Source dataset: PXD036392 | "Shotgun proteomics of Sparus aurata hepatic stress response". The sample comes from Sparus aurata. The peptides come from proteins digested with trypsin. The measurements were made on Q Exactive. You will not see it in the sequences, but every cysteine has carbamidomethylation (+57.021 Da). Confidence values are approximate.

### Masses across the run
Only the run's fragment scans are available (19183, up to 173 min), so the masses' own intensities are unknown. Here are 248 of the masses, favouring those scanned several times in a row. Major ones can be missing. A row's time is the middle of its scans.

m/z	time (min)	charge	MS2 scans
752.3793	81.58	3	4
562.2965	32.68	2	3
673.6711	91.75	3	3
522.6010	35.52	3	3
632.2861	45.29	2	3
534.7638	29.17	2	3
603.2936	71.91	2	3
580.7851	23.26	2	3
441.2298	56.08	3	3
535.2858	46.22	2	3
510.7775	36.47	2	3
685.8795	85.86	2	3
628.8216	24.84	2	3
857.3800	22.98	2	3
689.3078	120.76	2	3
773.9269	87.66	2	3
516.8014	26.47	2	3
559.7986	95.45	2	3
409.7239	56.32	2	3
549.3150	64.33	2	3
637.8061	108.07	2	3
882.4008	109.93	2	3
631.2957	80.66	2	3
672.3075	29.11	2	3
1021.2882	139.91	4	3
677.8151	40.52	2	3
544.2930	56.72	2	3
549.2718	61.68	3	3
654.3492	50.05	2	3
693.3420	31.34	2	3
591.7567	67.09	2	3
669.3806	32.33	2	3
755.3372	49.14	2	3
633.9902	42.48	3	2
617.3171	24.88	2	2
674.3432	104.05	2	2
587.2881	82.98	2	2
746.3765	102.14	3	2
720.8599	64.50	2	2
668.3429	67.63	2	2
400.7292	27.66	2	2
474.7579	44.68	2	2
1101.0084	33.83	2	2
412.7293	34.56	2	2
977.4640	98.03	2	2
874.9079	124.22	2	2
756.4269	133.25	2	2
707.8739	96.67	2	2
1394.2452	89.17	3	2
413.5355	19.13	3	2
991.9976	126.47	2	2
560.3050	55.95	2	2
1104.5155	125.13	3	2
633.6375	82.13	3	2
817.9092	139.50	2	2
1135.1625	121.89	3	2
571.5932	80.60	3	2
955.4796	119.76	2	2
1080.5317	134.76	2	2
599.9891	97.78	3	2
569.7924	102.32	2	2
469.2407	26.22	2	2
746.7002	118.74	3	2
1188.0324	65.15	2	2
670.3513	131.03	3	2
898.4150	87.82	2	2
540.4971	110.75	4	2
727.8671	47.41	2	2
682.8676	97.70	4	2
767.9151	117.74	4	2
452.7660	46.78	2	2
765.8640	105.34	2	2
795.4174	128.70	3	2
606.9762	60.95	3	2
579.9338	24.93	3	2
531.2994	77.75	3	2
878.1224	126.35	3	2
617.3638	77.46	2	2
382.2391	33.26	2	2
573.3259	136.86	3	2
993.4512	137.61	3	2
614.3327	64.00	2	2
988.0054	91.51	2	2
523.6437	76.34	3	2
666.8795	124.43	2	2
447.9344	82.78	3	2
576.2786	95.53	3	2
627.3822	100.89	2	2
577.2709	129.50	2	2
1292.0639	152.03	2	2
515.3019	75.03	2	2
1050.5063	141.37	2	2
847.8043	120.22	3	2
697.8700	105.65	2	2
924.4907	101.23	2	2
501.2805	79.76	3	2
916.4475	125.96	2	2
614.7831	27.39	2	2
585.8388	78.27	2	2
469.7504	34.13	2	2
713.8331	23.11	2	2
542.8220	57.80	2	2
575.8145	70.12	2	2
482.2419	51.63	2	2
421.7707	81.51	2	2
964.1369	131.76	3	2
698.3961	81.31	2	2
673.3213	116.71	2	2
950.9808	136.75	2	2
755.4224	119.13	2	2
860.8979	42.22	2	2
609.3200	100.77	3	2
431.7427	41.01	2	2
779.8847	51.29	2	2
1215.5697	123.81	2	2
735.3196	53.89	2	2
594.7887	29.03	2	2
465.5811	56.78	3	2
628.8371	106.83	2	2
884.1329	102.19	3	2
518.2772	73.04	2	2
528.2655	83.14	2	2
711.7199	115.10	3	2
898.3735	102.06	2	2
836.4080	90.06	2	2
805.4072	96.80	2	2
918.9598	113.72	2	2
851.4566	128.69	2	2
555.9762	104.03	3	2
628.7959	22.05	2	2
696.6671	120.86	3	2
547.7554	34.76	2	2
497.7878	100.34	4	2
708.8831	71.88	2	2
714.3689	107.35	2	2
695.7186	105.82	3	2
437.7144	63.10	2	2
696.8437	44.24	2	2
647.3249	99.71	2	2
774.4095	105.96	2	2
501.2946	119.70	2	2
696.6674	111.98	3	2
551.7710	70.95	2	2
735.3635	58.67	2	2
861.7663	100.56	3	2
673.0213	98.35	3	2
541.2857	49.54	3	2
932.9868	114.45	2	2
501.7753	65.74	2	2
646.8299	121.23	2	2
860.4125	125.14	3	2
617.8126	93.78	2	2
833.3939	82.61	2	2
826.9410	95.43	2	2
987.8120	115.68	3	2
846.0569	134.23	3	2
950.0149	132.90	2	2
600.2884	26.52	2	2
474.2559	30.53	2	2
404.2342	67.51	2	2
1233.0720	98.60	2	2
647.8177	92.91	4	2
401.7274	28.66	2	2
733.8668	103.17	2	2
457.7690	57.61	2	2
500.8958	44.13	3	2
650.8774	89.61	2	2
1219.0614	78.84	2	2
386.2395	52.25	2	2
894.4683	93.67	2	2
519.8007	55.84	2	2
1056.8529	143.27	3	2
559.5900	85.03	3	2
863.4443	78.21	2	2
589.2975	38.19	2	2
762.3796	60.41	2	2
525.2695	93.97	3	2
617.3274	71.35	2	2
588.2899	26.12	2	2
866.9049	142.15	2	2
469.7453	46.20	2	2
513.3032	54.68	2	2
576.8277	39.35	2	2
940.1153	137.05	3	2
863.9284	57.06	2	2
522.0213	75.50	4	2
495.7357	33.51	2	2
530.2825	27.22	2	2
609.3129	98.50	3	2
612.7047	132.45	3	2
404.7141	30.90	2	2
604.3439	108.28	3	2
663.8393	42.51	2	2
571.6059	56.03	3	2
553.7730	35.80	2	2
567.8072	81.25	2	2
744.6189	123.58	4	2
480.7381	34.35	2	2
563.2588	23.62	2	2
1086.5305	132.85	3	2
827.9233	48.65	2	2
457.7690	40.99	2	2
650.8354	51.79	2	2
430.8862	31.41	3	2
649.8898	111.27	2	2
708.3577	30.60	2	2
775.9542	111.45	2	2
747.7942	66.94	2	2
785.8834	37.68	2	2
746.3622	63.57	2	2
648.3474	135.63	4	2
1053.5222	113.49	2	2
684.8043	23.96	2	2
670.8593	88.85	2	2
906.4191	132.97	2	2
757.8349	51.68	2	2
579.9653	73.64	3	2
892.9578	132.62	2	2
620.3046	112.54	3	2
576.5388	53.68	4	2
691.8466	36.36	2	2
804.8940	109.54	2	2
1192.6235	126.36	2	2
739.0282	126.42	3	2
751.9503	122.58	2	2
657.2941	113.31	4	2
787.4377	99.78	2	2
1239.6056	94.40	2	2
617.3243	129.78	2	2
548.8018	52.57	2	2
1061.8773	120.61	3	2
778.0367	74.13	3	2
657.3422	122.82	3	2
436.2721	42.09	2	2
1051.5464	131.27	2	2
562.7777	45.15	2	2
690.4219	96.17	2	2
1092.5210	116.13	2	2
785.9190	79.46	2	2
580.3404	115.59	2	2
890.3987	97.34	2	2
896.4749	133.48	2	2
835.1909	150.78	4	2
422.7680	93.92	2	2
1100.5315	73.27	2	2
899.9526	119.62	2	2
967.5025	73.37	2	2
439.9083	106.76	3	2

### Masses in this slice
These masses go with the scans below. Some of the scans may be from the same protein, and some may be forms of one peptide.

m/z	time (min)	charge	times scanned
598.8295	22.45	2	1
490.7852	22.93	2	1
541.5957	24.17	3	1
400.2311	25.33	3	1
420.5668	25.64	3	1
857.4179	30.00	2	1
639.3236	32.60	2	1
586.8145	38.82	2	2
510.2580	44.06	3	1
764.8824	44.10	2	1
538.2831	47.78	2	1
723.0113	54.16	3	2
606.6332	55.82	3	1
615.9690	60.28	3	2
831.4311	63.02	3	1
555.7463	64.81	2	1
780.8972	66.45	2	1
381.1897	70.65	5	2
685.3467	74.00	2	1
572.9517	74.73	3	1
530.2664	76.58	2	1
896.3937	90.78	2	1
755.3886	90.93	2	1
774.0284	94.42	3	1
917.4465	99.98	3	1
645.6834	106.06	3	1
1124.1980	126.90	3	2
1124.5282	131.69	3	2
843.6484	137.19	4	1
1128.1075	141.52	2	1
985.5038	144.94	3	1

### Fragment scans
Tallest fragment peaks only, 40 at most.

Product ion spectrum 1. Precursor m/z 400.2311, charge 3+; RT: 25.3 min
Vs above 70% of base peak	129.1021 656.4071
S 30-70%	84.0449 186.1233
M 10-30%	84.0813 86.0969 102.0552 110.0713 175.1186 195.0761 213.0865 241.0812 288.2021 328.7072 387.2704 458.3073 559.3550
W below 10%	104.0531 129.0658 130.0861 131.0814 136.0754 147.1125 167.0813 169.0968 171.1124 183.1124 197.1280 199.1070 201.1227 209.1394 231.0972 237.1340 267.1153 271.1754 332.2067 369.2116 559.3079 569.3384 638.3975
Identified fragments: y1+ = 175.1186; y2+ = 288.2021; y3+ = 387.2704; y4+ = 458.3073; y5+ = 559.3550; y6+ = 656.4071; y6++ = 328.7072; y2-NH3+ = 271.1754; y6-H2O+ = 638.3975; b2-H2O+ = 241.0812; a1+ = 102.0552; a2+ = 231.0972; int. AV = 171.1124; int. GK = 186.1233; int. PT = 199.1070; int. PTAV = 369.2116; imm. E-H2O = 84.0449; imm. K-NH3 = 84.0813; imm. L/I = 86.0969
Candidates, best first:
1) EEVGKPTAVIR (secure)

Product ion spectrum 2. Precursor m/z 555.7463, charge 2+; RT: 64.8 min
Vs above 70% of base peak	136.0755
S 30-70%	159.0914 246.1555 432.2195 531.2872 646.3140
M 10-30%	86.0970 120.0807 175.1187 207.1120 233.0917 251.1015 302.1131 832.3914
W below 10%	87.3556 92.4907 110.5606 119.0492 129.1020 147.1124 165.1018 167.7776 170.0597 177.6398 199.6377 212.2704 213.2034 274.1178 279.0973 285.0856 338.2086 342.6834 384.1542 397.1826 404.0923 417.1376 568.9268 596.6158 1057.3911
Identified fragments: y1+ = 175.1187; y2+ = 246.1555; y4+ = 432.2195; y5+ = 531.2872; y6+ = 646.3140; y7+ = 832.3914; b2+ = 279.0973; a2+ = 251.1015; int. DW-CO = 274.1178; int. DW = 302.1131; int. DWD = 417.1376; imm. Y = 136.0755; imm. W = 159.0914
Candidates, best first:
1) YDWDVGEAR (secure)

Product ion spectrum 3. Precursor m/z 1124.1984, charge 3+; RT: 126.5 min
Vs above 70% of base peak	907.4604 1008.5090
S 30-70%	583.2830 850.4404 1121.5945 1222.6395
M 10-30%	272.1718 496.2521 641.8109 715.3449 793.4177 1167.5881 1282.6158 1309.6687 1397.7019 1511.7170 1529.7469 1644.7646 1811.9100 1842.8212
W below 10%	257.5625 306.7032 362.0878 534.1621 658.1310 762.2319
Identified fragments: y4+ = 496.2521; y5+ = 583.2830; y7+ = 793.4177; y8+ = 850.4404; y9+ = 907.4604; y10+ = 1008.5090; y11+ = 1121.5945; y12+ = 1222.6395; y13+ = 1309.6687; y15+ = 1511.7170; y18+ = 1842.8212; b11+ = 1167.5881; b12+ = 1282.6158; b12++ = 641.8109; b13++ = 715.3449
Candidates, best first:
1) GILNNGHSFQVDFVDDTDSSTLTGGPISGTYR (probable)

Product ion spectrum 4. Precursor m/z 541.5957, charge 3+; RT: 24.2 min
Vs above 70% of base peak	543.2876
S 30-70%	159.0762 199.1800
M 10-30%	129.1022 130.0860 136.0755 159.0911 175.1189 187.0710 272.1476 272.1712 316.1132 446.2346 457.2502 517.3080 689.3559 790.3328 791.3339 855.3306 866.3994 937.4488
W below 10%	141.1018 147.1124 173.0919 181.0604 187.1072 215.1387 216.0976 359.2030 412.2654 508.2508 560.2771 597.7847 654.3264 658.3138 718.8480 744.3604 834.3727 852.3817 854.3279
Identified fragments: y1+ = 175.1189; y2+ = 272.1712; y3+ = 359.2030; y4+ = 446.2346; y5+ = 543.2876; y5++ = 272.1476; y6+ = 658.3138; b4+ = 508.2508; b7+ = 852.3817; b7-H2O+ = 834.3727
Candidates, best first:
1) IQEHQDTLDPSSPR (secure)

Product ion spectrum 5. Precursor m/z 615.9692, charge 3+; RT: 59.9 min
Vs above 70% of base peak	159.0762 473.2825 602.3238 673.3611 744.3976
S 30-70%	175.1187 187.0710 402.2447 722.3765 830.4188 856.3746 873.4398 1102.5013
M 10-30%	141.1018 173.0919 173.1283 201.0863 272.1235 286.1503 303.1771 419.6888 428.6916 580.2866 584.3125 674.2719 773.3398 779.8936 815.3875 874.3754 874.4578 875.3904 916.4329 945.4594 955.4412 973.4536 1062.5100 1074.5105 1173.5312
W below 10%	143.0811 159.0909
Identified fragments: y1+ = 175.1187; y2+ = 303.1771; y3+ = 402.2447; y4+ = 473.2825; y5+ = 602.3238; y6+ = 673.3611; y7+ = 744.3976; y8+ = 873.4398; y13++ = 722.3765; y14++ = 779.8936; y15++ = 830.4188; b2+ = 187.0710; b6+ = 674.2719; b7+ = 773.3398; b9+ = 973.4536; b10+ = 1102.5013; b11+ = 1173.5312; y2-NH3+ = 286.1503; y5-H2O+ = 584.3125; b8-H2O+ = 856.3746; b8-H2O++ = 428.6916; b9-H2O+ = 955.4412; a2+ = 159.0762; a9+ = 945.4594; int. AA = 143.0811; int. AT = 173.0919; int. EA = 201.0863; int. EAA = 272.1235
Candidates, best first:
1) DATDDRVTVEAAEAVQR (secure)

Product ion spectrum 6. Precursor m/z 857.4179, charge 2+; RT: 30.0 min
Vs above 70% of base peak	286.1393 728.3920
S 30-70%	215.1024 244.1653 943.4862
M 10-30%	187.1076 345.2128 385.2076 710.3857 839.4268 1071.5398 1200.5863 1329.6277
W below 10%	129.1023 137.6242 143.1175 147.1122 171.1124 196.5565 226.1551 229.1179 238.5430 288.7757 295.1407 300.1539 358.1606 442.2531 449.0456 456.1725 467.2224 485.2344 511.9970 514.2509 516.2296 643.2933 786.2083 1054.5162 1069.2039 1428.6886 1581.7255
Identified fragments: no assignments
Candidates, best first: no confident match

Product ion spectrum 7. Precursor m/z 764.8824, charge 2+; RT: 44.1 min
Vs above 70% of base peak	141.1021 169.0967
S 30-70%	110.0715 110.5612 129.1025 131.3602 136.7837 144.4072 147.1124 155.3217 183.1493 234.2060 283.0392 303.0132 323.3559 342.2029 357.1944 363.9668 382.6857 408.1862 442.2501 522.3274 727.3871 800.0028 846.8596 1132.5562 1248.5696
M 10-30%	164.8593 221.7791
Identified fragments: y1+ = 147.1124; y6+ = 727.3871; y9+ = 1132.5562; b2+ = 169.0967; y1-H2O+ = 129.1025; a2+ = 141.1021; imm. H = 110.0715
Candidates, best first:
1) APIDNYQACHLVK (probable)

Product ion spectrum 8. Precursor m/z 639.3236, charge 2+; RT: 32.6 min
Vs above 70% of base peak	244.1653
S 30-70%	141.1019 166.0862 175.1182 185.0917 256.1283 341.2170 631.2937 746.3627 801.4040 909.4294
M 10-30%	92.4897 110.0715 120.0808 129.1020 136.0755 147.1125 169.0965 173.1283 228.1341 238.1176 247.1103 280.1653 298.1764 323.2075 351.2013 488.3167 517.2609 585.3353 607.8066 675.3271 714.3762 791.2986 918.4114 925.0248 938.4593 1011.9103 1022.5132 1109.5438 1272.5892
Identified fragments: y1+ = 147.1125; y2+ = 244.1653; y6+ = 675.3271; y7+ = 746.3627; y8+ = 909.4294; y9+ = 1022.5132; y10+ = 1109.5438; b2+ = 169.0965; b3+ = 256.1283; y1-H2O+ = 129.1020; b3-H2O+ = 238.1176; b4-H2O+ = 351.2013; a2+ = 141.1019; a3+ = 228.1341; int. PS = 185.0917; int. PSI-H2O = 280.1653; int. PSI = 298.1764; imm. Y = 136.0755
Candidates, best first:
1) APSIYATNSEPK (secure)

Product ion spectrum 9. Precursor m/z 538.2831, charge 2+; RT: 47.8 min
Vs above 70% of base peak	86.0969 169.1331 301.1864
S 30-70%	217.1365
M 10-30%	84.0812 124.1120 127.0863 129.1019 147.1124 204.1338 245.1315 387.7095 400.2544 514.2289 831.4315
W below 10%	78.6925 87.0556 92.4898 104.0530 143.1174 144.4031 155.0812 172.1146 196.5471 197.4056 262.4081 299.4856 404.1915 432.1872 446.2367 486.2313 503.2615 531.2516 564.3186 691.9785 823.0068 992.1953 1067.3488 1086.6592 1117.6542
Identified fragments: y1+ = 147.1124; y2+ = 204.1338; y3+ = 301.1864; y4+ = 400.2544; y7++ = 387.7095; y8+ = 831.4315; b2+ = 245.1315; y1-H2O+ = 129.1019; a2+ = 217.1365; int. GP-CO = 127.0863; int. GP = 155.0812; int. GPNY = 432.1872; imm. K-NH3 = 84.0812; imm. L/I = 86.0969; imm. N = 87.0556; imm. M = 104.0530
Candidates, best first:
1) IMGPNYVPGK (secure)

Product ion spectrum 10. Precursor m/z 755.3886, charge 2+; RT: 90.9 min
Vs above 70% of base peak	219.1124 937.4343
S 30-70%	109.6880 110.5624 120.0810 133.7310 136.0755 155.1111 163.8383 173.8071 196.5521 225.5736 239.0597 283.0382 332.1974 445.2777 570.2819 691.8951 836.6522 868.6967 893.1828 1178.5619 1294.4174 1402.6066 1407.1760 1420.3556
Identified fragments: y8+ = 937.4343; y10+ = 1178.5619; b2+ = 219.1124; b3+ = 332.1974; b4+ = 445.2777; imm. F = 120.0810; imm. Y = 136.0755
Candidates, best first:
1) FALLQYGSPTEQR (probable)

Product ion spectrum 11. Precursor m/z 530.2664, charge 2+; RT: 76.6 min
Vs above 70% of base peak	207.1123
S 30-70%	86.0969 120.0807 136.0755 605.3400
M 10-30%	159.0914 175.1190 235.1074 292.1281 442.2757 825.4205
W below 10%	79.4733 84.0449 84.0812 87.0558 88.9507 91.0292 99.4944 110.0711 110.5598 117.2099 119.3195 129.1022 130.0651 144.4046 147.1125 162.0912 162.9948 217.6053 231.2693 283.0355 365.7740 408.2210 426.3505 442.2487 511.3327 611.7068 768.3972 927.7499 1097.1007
Identified fragments: y1+ = 175.1190; y4+ = 442.2757; y5+ = 605.3400; y6+ = 768.3972; y7+ = 825.4205; b2+ = 235.1074; b3+ = 292.1281; a2+ = 207.1123; imm. L/I = 86.0969; imm. F = 120.0807; imm. Y = 136.0755
Candidates, best first:
1) SFGYYGPLR (secure)

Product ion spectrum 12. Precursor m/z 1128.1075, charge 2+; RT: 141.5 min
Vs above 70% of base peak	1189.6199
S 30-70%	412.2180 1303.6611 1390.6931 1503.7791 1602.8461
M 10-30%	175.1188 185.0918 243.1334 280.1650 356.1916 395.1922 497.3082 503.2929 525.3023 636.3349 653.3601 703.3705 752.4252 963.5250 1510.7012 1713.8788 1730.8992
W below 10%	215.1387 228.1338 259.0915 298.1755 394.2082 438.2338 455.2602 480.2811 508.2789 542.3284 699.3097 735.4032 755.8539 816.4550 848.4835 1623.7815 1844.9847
Identified fragments: no assignments
Candidates, best first: unknown

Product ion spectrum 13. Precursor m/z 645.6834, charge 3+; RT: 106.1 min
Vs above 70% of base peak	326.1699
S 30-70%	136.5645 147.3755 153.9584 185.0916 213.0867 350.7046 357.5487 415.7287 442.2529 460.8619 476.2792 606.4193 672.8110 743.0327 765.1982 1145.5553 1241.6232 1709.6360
Identified fragments: y11+ = 1241.6232; b2+ = 213.0867; b3+ = 326.1699; a2+ = 185.0916
Candidates, best first:
1) DPLLVGVPSSDNPFRPPK (uncertain)

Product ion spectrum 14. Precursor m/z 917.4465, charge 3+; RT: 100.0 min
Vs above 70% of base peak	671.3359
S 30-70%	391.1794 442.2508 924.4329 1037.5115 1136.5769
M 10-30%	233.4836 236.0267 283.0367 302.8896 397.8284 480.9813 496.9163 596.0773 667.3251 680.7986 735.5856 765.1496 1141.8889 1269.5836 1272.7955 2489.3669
Identified fragments: y3+ = 391.1794; y5+ = 667.3251; y7+ = 924.4329; y8+ = 1037.5115; y9+ = 1136.5769
Candidates, best first:
1) VVTNFNSAHDTNSNLVIEQYIDEK (uncertain)

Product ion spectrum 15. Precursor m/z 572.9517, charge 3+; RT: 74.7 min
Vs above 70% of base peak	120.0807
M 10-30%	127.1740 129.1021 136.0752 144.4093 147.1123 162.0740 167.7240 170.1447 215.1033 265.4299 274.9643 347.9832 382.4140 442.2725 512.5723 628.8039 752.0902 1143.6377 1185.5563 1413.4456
Identified fragments: y1+ = 147.1123; y12+ = 1185.5563; b2+ = 215.1033; b12++ = 628.8039; y1-H2O+ = 129.1021; imm. F = 120.0807
Candidates, best first:
1) VDFVAGLHTVCGAGDAK (probable)

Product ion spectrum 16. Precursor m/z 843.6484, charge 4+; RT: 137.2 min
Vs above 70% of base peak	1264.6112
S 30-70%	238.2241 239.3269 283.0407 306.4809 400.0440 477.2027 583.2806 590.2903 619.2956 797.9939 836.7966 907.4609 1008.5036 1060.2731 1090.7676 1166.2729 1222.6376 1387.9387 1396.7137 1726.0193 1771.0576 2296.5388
Identified fragments: y5+ = 583.2806; y9+ = 907.4609; y10+ = 1008.5036; y12+ = 1222.6376; y14+ = 1396.7137
Candidates, best first:
1) GILNN[+0.9840]GHSFQVDFVDDTDSSTLTGGPISGTYR (uncertain)
2) GILN[+0.9840]NGHSFQVDFVDDTDSSTLTGGPISGTYR (outside chance)

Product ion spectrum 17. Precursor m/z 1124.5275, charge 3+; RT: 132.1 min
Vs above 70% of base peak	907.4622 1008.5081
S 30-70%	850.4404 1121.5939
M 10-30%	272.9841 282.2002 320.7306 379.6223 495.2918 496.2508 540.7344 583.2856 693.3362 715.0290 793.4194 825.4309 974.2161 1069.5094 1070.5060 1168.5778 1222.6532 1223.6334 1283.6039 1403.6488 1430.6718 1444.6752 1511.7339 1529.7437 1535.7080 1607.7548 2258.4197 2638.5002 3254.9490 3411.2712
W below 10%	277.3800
Compared with scan 3, this peptide measures about 0.99 Da heavier. The peaks in common include scan 3's y5+, y7+, y8+, y9+, y10+, y11+, y12+ and y15+. Shifted by that mass: that scan's b11+ to 1168.5778, b12+ to 1283.6039.
Identified fragments: y4+ = 496.2508; y5+ = 583.2856; y7+ = 793.4194; y8+ = 850.4404; y9+ = 907.4622; y10+ = 1008.5081; y11+ = 1121.5939; y12+ = 1222.6532; y15+ = 1511.7339; b10+ = 1069.5094; b11+ = 1168.5778; b12+ = 1283.6039; b13+ = 1430.6718; b14+ = 1529.7437; y29-H2O++ = 1535.7080; b10+ isotope = 1070.5060
Candidates, best first:
1) GILNN[+0.9840]GHSFQVDFVDDTDSSTLTGGPISGTYR (favoured)
2) GILN[+0.9840]NGHSFQVDFVDDTDSSTLTGGPISGTYR (outside chance)
Same sequence; the site is what is uncertain.

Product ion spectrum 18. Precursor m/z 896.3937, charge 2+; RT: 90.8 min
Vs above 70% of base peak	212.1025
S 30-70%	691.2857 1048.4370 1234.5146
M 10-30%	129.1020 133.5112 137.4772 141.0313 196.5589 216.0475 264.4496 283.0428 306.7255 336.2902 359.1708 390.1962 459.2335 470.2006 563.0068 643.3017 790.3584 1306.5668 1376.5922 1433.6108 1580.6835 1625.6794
Identified fragments: y3+ = 390.1962; y6+ = 691.2857; y7+ = 790.3584; y9+ = 1048.4370; y10+ = 1234.5146; y12+ = 1376.5922; y13+ = 1433.6108; y14+ = 1580.6835; b2+ = 212.1025; b3+ = 359.1708; y1-H2O+ = 129.1020; b5-NH3+ = 470.2006
Candidates, best first:
1) PNFGAAWEEVGDENEK (secure)

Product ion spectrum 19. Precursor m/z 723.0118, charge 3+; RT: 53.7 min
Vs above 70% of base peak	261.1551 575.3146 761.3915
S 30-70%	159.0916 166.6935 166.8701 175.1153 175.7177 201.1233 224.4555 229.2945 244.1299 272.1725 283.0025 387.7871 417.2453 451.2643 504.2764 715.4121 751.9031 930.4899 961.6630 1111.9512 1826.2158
Identified fragments: y2+ = 261.1551; y4+ = 417.2453; y5+ = 504.2764; y6+ = 575.3146; y7+ = 761.3915; b4+ = 451.2643; y2-NH3+ = 244.1299; imm. W = 159.0916
Candidates, best first:
1) HTIVDENSNGNGPAWASGVNK (probable)

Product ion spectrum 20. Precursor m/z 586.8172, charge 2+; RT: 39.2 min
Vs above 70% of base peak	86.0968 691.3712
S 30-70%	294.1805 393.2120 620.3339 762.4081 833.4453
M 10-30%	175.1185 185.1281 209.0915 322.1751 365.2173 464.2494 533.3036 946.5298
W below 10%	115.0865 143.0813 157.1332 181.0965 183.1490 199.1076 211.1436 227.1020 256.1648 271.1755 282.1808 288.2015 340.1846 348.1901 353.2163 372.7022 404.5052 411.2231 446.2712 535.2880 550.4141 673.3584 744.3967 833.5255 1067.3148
Identified fragments: y1+ = 175.1185; y2+ = 288.2015; y4+ = 446.2712; y5+ = 533.3036; y6+ = 620.3339; y7+ = 691.3712; y8+ = 762.4081; y9+ = 833.4453; y10+ = 946.5298; b2+ = 227.1020; b3+ = 340.1846; b4+ = 411.2231; y2-NH3+ = 271.1755; y7-H2O+ = 673.3584; y8-H2O+ = 744.3967; y8-H2O++ = 372.7022; b2-H2O+ = 209.0915; b3-H2O+ = 322.1751; b4-H2O+ = 393.2120; b5-H2O+ = 464.2494; b6-H2O+ = 535.2880; a2+ = 199.1076; int. AA-CO = 115.0865; int. AA = 143.0813; int. IA-CO = 157.1332; int. PI-CO = 183.1490; int. IA = 185.1281; int. PI = 211.1436; int. IAA = 256.1648; int. PIA = 282.1808; int. PIAA = 353.2163; imm. L/I = 86.0968
Candidates, best first:
1) EPIAAASSSALR (secure)

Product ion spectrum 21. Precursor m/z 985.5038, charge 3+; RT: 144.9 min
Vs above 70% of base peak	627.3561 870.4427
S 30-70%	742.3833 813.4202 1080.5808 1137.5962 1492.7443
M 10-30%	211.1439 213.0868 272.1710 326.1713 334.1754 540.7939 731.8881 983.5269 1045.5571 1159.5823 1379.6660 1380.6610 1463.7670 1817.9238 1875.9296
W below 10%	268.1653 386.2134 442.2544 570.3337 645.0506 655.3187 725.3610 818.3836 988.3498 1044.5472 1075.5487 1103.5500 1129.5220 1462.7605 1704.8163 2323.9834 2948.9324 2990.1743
Identified fragments: y2+ = 272.1710; y3+ = 386.2134; y5+ = 570.3337; y6+ = 627.3561; y7+ = 742.3833; y8+ = 813.4202; y9+ = 870.4427; y10+ = 983.5269; y11+ = 1080.5808; y11++ = 540.7939; y12+ = 1137.5962; y15+ = 1462.7605; y15++ = 731.8881; b3+ = 334.1754; b10+ = 1103.5500; b12+ = 1379.6660; b13+ = 1492.7443; b15+ = 1704.8163; b16+ = 1817.9238; y7-NH3+ = 725.3610; a10+ = 1075.5487; int. LP = 211.1439; int. PD = 213.0868; int. LGP = 268.1653; int. LPD = 326.1713; b12+ isotope = 1380.6610
Candidates, best first:
1) GYILEVYGAHFELPDLGPIGAN[+0.9840]GLANPR (secure)

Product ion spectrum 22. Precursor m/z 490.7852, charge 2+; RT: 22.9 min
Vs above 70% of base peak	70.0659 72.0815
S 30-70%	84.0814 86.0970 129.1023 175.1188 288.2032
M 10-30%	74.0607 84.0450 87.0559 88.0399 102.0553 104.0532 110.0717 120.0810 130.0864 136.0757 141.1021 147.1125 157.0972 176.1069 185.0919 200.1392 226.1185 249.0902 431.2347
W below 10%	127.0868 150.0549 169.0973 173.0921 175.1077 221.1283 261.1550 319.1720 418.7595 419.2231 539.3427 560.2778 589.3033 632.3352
Identified fragments: no assignments
Candidates, best first: no reliable match

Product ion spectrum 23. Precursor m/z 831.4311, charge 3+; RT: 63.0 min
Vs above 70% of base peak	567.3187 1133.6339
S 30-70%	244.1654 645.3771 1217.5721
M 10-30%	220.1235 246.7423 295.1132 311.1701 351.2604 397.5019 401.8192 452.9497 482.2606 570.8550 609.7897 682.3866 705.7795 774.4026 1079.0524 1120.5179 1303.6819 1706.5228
Identified fragments: y2+ = 244.1654; y8+ = 682.3866; y13+ = 1133.6339; y13++ = 567.3187; int. APAA = 311.1701
Candidates, best first:
1) AAPPPSYAPAPMHAPPSAVGAPAAAPK (uncertain)

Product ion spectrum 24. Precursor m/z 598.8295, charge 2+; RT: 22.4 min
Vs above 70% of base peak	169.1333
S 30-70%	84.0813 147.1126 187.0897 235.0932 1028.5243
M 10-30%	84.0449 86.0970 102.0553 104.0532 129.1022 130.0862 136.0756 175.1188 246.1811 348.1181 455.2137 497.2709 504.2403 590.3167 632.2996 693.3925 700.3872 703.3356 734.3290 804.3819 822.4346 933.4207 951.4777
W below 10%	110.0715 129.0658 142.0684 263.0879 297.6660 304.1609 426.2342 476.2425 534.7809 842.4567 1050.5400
Identified fragments: no assignments
Candidates, best first: none found

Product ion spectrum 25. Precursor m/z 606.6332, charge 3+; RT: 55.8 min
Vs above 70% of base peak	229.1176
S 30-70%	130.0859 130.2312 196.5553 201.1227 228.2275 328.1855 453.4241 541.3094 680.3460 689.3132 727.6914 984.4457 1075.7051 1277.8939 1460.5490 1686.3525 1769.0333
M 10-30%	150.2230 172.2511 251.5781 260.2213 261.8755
Identified fragments: y6+ = 680.3460; y12++ = 689.3132; b2+ = 229.1176; b3+ = 328.1855; a2+ = 201.1227
Candidates, best first:
1) VEVLPPDEQMPSPHSR (probable)

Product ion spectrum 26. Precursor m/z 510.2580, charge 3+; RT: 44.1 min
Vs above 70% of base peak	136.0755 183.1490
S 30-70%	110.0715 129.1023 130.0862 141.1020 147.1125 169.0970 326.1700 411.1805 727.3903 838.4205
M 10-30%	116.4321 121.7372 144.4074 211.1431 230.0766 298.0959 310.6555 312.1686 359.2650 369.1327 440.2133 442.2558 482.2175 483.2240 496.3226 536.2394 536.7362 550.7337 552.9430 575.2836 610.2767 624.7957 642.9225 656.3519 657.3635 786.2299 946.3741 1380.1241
The same neutral mass as scan 7, in a different charge state and at about the same time. Recurring here: that scan's b2+, y1+ and y6+.
Identified fragments: y1+ = 147.1125; y3+ = 359.2650; y4+ = 496.3226; y5+ = 656.3519; y6+ = 727.3903; b2+ = 169.0970; y1-H2O+ = 129.1023; y1-NH3+ = 130.0862; y7-NH3+ = 838.4205; a2+ = 141.1020; int. PI-CO = 183.1490; int. PI = 211.1431; int. DN = 230.0766; int. CH = 298.0959; int. PID = 326.1700; int. ACH = 369.1327; int. CHL = 411.1805; int. PIDN = 440.2133; int. ACHL = 482.2175; imm. H = 110.0715; imm. Y = 136.0755
Candidates, best first:
1) APIDNYQACHLVK (secure)

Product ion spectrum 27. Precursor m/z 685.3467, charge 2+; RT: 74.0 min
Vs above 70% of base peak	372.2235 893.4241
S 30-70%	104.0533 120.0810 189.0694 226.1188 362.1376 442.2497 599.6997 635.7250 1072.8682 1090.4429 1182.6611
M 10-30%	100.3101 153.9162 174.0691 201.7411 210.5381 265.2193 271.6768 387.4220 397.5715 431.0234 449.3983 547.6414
Identified fragments: y3+ = 372.2235; b2+ = 189.0694; imm. M = 104.0533
Candidates, best first:
1) MGMTTYTIVPQK (uncertain)

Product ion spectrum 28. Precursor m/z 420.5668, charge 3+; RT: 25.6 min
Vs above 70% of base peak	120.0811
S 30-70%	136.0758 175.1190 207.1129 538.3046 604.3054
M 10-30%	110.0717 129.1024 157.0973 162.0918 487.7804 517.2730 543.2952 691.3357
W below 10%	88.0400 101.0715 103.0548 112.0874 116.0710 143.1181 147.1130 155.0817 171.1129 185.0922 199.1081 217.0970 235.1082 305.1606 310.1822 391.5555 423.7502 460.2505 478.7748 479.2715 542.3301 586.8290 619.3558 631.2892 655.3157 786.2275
Identified fragments: y1+ = 175.1190; y5+ = 619.3558; y5++ = 310.1822; y7++ = 423.7502; y8++ = 487.7804; y9++ = 538.3046; y10++ = 586.8290; y10+++ = 391.5555; b2+ = 185.0922; b10++ = 543.2952; y2-NH3+ = 305.1606; y8-H2O++ = 478.7748; y8-NH3++ = 479.2715; a2+ = 157.0973; int. PT-CO = 171.1129; int. PT = 199.1081; imm. Q = 101.0715; imm. R-NH3 = 112.0874; imm. F = 120.0811
Candidates, best first:
1) SPTQARPTVFR (secure)

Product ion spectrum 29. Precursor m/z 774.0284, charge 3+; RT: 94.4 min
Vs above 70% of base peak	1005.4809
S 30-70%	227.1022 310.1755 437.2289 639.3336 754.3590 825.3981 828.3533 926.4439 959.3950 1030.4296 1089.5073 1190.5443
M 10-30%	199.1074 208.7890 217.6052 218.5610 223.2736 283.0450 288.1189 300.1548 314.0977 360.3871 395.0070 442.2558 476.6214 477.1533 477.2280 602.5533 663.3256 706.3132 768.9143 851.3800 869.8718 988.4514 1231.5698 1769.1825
Identified fragments: y2+ = 310.1755; y5+ = 639.3336; y6+ = 754.3590; y7+ = 825.3981; y8+ = 926.4439; y9+ = 1089.5073; b3+ = 437.2289; b5+ = 663.3256; b8+ = 1005.4809; b10+ = 1231.5698; b8-NH3+ = 988.4514; int. PE-CO = 199.1074; int. PE = 227.1022; int. TAD = 288.1189
Candidates, best first:
1) WIHPEIDNPEYTADSEIYK (secure)

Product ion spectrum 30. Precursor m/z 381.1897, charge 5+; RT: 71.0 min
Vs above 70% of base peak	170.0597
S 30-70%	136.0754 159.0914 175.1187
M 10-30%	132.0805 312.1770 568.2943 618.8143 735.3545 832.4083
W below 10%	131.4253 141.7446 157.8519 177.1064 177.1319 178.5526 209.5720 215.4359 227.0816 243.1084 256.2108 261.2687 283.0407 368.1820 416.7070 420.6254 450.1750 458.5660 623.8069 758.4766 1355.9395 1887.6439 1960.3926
Identified fragments: y1+ = 175.1187; y2+ = 312.1770; y5+ = 735.3545; y5++ = 368.1820; y6+ = 832.4083; y6++ = 416.7070; y8++ = 568.2943; y9++ = 618.8143; y10+++ = 458.5660; b11-H2O++ = 623.8069; imm. Y = 136.0754; imm. W = 159.0914
Candidates, best first:
1) WGVADHTFRPPYYHR (secure)

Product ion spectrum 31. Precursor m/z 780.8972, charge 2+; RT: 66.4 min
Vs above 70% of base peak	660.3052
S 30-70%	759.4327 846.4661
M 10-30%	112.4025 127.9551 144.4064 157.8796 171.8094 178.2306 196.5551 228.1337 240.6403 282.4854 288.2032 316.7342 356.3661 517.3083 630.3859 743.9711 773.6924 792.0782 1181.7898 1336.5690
Identified fragments: y2+ = 288.2032; y4+ = 517.3083; y5+ = 630.3859; y6+ = 759.4327; y7+ = 846.4661
Candidates, best first:
1) ELNETQSELTQLR (probable)

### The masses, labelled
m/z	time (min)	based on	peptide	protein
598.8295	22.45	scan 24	unknown	-
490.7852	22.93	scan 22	unknown	-
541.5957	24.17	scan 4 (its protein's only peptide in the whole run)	IQEHQDTLDPSSPR	Cytochrome P450, family 2, subfamily Y, polypeptide 3 (A0A671WRS6) (rests on one peptide)
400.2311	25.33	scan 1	EEVGKPTAVIR	DPYS
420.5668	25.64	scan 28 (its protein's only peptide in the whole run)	SPTQARPTVFR	PRKAB1 (rests on one peptide)
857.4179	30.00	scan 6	unknown	-
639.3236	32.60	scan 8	APSIYATNSEPK	COBLL1
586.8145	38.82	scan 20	EPIAAASSSALR	Serotransferrin (F2YLA1)
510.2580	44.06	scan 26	APIDNYQACHLVK	Serotransferrin (F2YLA1)
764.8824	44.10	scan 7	APIDNYQACHLVK	Serotransferrin (F2YLA1)
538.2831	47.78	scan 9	IMGPNYVPGK	EEF2
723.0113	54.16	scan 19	HTIVDENSNGNGPAWASGVNK	Serotransferrin (F2YLA1)
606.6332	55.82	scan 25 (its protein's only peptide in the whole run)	VEVLPPDEQMPSPHSR	GOLD domain-containing protein (A0A671TRA8) (rests on one peptide)
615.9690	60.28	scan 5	DATDDRVTVEAAEAVQR	IDH1
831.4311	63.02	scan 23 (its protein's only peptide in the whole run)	AAPPPSYAPAPMHAPPSAVGAPAAAPK (uncertain)	CHCHD2, if the peptide is right (rests on one peptide)
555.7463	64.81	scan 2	YDWDVGEAR	EEF2
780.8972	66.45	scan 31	ELNETQSELTQLR	cgn
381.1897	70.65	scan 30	WGVADHTFRPPYYHR	HGD
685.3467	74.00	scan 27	MGMTTYTIVPQK (uncertain)	COBLL1, if the peptide is right
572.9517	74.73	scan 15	VDFVAGLHTVCGAGDAK	HGD
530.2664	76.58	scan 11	SFGYYGPLR	SRSF3
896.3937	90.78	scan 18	PNFGAAWEEVGDENEK	COPG2
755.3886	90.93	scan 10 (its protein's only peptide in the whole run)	FALLQYGSPTEQR	COL6A2 (rests on one peptide)
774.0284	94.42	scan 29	WIHPEIDNPEYTADSEIYK	CALR
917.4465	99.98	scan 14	VVTNFNSAHDTNSNLVIEQYIDEK (uncertain)	TGM2, if the peptide is right
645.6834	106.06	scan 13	DPLLVGVPSSDNPFRPPK (uncertain)	si:ch211-286b5.5, if the peptide is right
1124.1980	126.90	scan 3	GILNNGHSFQVDFVDDTDSSTLTGGPISGTYR	cahz
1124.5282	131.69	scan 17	GILNN[+0.9840]GHSFQVDFVDDTDSSTLTGGPISGTYR (site uncertain)	cahz
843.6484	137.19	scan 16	GILNN[+0.9840]GHSFQVDFVDDTDSSTLTGGPISGTYR (only a guess)	cahz, if the peptide is right
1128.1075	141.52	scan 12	unknown	-
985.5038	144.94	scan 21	GYILEVYGAHFELPDLGPIGAN[+0.9840]GLANPR	HGD

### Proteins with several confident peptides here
- Scans 2 and 9: 2 peptides of Elongation factor 2 (EEF2, A0A671UK57). These scans cover residues 431-440 and 641-649 of its 860 residues.
- Scans 7, 19, 20 and 26: 3 peptides of Serotransferrin (Tf, F2YLA1). These scans cover residues 240-252, 330-341 and 543-563 of its 691 residues.
- Scans 15, 21 and 30: 3 peptides of Homogentisate 1,2-dioxygenase (HGD, A0A671WMF0). These scans cover residues 110-126, 208-235 and 332-346 of its 453 residues.